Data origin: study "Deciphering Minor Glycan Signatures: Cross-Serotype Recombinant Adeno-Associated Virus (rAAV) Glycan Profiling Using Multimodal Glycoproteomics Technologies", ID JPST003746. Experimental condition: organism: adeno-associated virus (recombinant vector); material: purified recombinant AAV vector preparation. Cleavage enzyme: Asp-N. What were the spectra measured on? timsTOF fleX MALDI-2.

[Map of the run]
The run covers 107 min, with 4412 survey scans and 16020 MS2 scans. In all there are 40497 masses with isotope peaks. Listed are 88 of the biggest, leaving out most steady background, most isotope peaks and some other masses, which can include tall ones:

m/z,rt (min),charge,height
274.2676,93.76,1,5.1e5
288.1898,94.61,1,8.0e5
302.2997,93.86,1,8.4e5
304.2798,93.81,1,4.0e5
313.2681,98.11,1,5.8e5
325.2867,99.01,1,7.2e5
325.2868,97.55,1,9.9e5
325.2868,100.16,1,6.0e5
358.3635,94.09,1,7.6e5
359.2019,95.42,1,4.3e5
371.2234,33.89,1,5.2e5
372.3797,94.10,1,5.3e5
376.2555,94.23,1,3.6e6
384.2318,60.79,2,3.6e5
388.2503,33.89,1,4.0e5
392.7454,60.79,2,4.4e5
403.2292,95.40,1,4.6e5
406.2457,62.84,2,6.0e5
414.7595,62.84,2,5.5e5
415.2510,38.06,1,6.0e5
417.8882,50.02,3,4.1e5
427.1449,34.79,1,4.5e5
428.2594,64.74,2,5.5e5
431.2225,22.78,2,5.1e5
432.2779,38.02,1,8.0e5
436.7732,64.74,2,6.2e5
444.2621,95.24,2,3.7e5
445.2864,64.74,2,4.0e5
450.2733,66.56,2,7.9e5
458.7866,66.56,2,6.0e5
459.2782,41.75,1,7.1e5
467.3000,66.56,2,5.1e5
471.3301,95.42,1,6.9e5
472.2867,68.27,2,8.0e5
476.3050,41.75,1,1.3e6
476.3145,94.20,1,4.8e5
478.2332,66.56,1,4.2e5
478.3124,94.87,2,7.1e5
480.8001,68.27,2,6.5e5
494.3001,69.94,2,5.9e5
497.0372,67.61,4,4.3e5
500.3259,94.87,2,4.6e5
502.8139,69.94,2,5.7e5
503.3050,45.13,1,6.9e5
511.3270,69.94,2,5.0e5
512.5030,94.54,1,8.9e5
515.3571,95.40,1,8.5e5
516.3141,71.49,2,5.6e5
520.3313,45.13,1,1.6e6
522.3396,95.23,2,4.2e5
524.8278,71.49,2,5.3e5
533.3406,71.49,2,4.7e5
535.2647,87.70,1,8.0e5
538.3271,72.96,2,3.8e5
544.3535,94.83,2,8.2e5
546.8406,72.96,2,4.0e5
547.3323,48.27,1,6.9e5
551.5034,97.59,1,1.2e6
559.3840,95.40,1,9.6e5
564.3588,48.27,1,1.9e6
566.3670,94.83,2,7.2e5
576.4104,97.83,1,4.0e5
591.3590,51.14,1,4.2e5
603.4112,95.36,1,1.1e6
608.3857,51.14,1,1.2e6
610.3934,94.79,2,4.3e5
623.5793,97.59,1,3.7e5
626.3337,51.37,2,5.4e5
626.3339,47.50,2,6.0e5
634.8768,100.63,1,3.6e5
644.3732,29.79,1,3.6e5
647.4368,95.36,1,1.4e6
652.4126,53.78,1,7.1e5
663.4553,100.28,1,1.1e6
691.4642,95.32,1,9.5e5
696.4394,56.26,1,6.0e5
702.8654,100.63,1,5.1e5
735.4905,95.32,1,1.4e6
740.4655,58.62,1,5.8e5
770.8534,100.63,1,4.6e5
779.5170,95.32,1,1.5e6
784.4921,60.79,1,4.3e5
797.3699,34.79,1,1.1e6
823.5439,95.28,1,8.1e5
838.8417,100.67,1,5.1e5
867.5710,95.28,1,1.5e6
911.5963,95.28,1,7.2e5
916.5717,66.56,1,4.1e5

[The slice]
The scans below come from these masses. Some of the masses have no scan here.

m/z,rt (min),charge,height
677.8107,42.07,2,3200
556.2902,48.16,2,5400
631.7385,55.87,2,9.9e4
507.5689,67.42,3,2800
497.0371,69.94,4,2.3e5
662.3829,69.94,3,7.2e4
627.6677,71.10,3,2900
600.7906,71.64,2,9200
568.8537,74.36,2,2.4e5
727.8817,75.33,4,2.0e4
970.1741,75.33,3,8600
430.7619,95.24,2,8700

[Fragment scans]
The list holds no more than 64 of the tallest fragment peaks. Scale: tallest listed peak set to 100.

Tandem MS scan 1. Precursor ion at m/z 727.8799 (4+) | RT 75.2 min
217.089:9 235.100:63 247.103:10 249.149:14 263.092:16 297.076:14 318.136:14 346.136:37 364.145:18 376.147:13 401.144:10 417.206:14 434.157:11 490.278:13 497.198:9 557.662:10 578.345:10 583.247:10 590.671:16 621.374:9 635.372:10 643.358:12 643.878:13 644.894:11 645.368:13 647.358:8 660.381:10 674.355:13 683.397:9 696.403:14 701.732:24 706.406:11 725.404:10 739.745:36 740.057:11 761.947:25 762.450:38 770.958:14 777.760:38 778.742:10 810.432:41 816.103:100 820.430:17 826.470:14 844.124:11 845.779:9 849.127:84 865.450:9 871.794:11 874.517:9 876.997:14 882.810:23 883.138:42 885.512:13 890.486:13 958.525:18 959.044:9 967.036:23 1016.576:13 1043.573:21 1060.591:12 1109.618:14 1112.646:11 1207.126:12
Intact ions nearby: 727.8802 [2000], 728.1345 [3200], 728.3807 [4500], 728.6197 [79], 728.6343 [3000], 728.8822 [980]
Peptide: DFTVDNNGLYTEPRPIGTRYLTRPL
Estimated confidence: 90%
Assigned peaks: 762.450 is y6 | 643.878 is y11++ | 885.512 is y15++ | 590.671 is y15+++ | 967.036 is y16++ | 701.732 is y18+++ | 739.745 is y19+++ | 777.760 is y20+++ | 816.103 is y21+++ | 849.127 is y22+++ | 882.810 is y23+++ | 364.145 is b3 | 635.372 is y11-NH3++ | 761.947 is y13-NH3++ | 826.470 is y14-NH3++ | 876.997 is y15-NH3++ | 958.525 is y16-NH3++ | 1043.573 is y18-NH3++ | 346.136 is b3-H2O | 401.144 is int(DNNG) | 883.138 is y23+++ isotope

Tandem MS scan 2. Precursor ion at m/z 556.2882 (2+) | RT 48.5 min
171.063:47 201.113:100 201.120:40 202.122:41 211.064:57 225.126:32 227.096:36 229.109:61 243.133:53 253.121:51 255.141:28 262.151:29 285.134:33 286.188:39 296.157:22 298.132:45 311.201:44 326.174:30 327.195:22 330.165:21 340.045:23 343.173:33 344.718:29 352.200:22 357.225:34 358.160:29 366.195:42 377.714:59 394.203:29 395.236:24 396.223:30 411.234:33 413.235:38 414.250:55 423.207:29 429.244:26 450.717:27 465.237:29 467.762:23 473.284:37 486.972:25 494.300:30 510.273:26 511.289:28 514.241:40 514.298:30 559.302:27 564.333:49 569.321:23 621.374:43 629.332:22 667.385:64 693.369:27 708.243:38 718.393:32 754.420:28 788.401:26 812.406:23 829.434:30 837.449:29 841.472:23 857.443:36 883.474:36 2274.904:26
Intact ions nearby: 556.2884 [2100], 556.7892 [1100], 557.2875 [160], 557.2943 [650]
Peptide: DLESVGKGAVH
Estimated confidence: 90%
Assigned peaks: 255.141 is y2 | 511.289 is y5 | 667.385 is y7 | 754.420 is y8 | 377.714 is y8++ | 883.474 is y9 | 358.160 is b3 | 857.443 is b9 | 201.120 is a2 | 330.165 is a3 | 829.434 is a9

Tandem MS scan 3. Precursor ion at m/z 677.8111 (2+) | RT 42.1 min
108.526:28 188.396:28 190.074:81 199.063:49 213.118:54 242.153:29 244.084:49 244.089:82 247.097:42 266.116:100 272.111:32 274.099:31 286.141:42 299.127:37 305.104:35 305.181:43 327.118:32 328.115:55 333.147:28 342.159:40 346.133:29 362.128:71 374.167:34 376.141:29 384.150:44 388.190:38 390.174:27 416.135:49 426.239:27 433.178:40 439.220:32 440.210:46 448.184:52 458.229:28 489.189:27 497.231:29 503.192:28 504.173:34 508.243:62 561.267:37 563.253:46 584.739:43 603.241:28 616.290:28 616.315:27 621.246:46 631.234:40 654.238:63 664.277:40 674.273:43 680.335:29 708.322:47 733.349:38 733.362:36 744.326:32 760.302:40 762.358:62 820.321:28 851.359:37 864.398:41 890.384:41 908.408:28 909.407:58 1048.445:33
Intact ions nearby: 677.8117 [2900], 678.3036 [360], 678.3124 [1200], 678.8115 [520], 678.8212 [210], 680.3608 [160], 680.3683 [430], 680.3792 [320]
Peptide: DGALTGTYESAVGN
Estimated confidence: 30%
Other candidates: none of these (prob. 70%)
Assigned peaks: 244.089 is b3 | 458.229 is b5 | 616.290 is b7 | 908.408 is b9 | 440.210 is b5-H2O | 497.231 is b6-H2O | 890.384 is b9-H2O | 1048.445 is b11-H2O

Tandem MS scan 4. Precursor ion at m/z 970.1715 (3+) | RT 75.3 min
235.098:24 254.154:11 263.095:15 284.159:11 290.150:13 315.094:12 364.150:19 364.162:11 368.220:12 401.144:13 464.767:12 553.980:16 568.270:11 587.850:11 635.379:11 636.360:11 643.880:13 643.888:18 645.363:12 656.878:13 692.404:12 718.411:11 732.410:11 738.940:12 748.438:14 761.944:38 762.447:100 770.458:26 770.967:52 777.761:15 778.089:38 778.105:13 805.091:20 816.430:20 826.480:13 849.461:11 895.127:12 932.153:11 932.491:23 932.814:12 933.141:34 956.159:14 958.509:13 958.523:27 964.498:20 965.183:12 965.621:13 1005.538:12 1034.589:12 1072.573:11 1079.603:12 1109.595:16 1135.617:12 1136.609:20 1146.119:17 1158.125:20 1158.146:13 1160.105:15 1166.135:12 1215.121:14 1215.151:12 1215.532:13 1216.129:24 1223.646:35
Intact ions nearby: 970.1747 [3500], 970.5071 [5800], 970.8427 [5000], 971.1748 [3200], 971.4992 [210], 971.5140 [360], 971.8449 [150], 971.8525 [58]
The same neutral mass as scan 1, at another charge and at about the same time. The peaks in common include that scan's b3, y6 and y11++.
Peptide: DFTVDNNGLYTEPRPIGTRYLTRPL
Estimated confidence: 90%
Assigned peaks: 762.447 is y6 | 643.880 is y11++ | 770.458 is y13++ | 1166.135 is y20++ | 1223.646 is y21++ | 364.150 is b3 | 761.944 is y13-NH3++ | 958.523 is y16-NH3++ | 1215.121 is y21-NH3++ | 964.498 is precursor-NH3+++ | 401.144 is int(DNNG)

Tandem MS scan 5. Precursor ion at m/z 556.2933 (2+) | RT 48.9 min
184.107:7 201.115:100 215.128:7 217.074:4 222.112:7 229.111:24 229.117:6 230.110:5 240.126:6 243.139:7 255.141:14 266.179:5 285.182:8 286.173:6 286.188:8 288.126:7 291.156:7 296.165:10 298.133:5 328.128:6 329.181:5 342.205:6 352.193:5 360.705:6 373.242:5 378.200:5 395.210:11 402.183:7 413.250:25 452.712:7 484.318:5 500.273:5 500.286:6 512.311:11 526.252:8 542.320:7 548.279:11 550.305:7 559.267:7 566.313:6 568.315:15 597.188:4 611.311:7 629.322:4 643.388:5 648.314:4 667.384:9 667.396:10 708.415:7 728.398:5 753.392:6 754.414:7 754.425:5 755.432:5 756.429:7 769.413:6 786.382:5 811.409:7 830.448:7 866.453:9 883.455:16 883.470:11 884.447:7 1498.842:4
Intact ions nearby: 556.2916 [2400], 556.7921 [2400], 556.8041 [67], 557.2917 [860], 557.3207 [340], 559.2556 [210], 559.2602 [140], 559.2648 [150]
Same precursor as scan 2 and at about the same time. The peaks in common include that scan's y2, y7, y8 and y9.
Peptide: DLESVGKGAVH
Estimated confidence: 90%
Assigned peaks: 255.141 is y2 | 568.315 is y6 | 667.384 is y7 | 754.425 is y8 | 883.470 is y9 | 229.117 is b2 | 786.382 is b8 | 866.453 is y9-NH3 | 526.252 is b5-H2O

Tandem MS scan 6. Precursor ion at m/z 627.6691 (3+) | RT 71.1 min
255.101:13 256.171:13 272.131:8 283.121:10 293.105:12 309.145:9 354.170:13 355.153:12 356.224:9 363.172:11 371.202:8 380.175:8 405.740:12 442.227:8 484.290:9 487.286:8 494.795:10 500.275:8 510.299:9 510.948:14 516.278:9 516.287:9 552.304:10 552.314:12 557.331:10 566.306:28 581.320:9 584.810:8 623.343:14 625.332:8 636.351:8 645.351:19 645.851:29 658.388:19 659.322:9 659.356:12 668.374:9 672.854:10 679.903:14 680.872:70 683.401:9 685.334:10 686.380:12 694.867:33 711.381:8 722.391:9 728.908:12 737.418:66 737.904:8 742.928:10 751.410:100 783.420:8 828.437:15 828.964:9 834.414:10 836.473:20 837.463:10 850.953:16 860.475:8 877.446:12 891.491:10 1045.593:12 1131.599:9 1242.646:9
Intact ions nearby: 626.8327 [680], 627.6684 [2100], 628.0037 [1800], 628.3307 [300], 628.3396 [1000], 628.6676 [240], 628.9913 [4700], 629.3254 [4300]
Peptide: DRVITTSTRTWALPTY
Estimated confidence: 99%
Assigned peaks: 380.175 is y3 | 272.131 is b2 | 371.202 is b3 | 484.290 is b4 | 686.380 is b6 | 1131.599 is b10 | 566.306 is b10++ | 659.356 is b11++ | 694.867 is b12++ | 751.410 is b13++ | 354.170 is b3-NH3 | 668.374 is b6-H2O | 658.388 is a6

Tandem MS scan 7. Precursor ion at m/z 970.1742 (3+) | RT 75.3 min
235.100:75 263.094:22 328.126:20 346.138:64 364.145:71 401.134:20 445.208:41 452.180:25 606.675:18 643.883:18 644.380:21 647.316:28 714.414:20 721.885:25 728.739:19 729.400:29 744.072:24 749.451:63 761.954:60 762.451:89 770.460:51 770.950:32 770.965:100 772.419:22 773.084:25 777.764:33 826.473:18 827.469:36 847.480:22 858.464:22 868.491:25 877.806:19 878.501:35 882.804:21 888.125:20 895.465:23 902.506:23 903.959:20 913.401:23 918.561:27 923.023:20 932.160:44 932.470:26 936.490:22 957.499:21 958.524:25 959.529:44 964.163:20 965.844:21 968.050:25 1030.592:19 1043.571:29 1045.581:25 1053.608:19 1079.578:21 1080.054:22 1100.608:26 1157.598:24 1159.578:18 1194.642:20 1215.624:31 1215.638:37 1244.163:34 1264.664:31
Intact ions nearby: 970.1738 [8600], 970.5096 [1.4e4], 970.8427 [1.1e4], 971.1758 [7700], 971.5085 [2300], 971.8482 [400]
The same precursor as scan 4 and at about the same time. Recurring here: that scan's y6, y11++ and y13++.
Peptide: DFTVDNNGLYTEPRPIGTRYLTRPL
Estimated confidence: 60%
Other candidates: none of these (prob. 40%)
Assigned peaks: 762.451 is y6 | 643.883 is y11++ | 770.460 is y13++ | 882.804 is y23+++ | 826.473 is y14-NH3++ | 958.524 is y16-NH3++ | 1043.571 is y18-NH3++ | 1264.664 is y22-NH3++ | 346.138 is b3-H2O | 445.208 is b4-H2O | 964.163 is precursor-H2O+++ | 644.380 is y11++ isotope

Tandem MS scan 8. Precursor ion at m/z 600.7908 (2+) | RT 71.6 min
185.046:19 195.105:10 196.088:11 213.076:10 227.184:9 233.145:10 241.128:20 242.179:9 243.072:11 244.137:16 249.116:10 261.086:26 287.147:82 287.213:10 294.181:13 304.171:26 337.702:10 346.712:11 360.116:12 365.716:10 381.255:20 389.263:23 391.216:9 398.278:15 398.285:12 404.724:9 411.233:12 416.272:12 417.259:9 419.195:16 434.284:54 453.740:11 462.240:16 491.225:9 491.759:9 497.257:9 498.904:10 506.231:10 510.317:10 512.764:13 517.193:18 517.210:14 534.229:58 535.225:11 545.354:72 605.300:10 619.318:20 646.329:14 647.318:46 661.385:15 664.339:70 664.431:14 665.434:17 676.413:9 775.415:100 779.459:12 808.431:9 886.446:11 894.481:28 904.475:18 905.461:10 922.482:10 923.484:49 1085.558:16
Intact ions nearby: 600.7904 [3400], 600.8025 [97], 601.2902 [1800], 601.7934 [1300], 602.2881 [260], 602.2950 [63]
Peptide: DDFRIKFEM
Estimated confidence: 99%
Assigned peaks: 1085.558 is y8 | 534.229 is b4 | 647.318 is b5 | 775.415 is b6 | 922.482 is b7 | 360.116 is b3-H2O | 517.210 is b4-NH3 | 904.475 is b7-H2O | 905.461 is b7-NH3

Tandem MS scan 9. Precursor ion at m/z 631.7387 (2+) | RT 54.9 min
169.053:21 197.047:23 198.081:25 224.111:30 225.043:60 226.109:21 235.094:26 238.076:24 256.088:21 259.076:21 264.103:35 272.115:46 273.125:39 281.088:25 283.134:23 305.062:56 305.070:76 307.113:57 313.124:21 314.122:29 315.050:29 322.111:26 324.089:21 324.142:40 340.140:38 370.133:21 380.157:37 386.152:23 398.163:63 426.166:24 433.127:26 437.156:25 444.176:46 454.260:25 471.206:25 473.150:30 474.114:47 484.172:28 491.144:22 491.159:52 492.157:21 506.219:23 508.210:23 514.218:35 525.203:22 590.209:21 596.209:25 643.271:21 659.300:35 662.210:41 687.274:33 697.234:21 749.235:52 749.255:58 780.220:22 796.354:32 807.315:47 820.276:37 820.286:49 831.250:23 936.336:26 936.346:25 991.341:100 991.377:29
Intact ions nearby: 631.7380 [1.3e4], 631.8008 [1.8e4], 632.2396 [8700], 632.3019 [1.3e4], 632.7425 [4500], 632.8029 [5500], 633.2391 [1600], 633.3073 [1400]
Peptide: DGVGNASGNWHC[+45.9877]
Estimated confidence: 90%
Assigned peaks: 305.070 is y2 | 491.159 is y3 | 662.210 is y5 | 749.255 is y6 | 820.286 is y7 | 991.341 is y9 | 514.218 is b6 | 426.166 is b5-NH3

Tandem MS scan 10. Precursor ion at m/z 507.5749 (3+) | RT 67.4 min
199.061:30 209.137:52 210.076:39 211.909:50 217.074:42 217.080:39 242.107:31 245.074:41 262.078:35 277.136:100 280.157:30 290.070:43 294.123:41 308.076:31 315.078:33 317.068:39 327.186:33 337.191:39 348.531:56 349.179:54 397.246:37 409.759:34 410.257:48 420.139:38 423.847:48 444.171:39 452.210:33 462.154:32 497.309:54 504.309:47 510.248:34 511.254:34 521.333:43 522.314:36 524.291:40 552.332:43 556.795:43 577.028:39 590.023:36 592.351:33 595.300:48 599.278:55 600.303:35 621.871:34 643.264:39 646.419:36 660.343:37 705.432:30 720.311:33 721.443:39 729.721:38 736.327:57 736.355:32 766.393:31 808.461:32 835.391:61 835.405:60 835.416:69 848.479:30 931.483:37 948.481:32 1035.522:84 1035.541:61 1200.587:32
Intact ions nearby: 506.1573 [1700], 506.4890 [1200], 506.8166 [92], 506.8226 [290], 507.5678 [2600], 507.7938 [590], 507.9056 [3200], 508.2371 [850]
Peptide: DESGPSIVHRKC[+45.9877]F
Estimated confidence: 90%
Assigned peaks: 315.078 is y2 | 599.278 is y4 | 736.327 is y5 | 835.405 is y6 | 948.481 is y7 | 1035.522 is y8 | 595.300 is y10++ | 245.074 is b2 | 217.080 is a2

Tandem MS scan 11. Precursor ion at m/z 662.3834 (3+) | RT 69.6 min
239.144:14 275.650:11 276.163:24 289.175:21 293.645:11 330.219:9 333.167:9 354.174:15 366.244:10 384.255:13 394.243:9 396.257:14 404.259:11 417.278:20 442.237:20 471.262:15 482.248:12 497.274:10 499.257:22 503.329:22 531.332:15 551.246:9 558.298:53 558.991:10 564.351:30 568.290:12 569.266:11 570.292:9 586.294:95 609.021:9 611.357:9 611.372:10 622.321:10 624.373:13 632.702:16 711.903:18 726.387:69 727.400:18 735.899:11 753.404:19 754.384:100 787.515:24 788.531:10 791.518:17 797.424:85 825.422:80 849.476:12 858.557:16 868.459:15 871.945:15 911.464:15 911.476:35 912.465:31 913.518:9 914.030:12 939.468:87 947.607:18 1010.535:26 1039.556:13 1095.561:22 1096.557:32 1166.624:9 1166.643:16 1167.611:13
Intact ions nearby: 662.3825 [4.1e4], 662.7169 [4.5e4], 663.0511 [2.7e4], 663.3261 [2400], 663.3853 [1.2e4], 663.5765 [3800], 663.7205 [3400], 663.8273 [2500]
Peptide: DAVRGSPAANVGVKVFKKAA
Estimated confidence: 99%
Assigned peaks: 417.278 is y4 | 564.351 is y5 | 791.518 is y7 | 396.257 is y7++ | 947.607 is y9 | 442.237 is b4 | 499.257 is b5 | 586.294 is b6 | 293.645 is b6++ | 754.384 is b8 | 825.422 is b9 | 939.468 is b10 | 1095.561 is b12 | 568.290 is b6-H2O | 569.266 is b6-NH3 | 333.167 is b7-H2O++ | 558.298 is a6 | 726.387 is a8 | 797.424 is a9 | 911.464 is a10

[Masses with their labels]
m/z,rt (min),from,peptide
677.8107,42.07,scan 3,DGALTGTYESAVGN (only a guess)
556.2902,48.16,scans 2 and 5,DLESVGKGAVH
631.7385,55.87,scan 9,DGVGNASGNWHC[+45.9877]
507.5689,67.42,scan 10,DESGPSIVHRKC[+45.9877]F
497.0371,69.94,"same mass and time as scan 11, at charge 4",DAVRGSPAANVGVKVFKKAA
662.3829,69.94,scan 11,DAVRGSPAANVGVKVFKKAA
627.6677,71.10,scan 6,DRVITTSTRTWALPTY
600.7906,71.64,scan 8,DDFRIKFEM
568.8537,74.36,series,"probably an ethoxylated polymer, one of a series 44.026 Da apart in neutral mass"
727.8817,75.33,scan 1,DFTVDNNGLYTEPRPIGTRYLTRPL
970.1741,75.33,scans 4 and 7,DFTVDNNGLYTEPRPIGTRYLTRPL
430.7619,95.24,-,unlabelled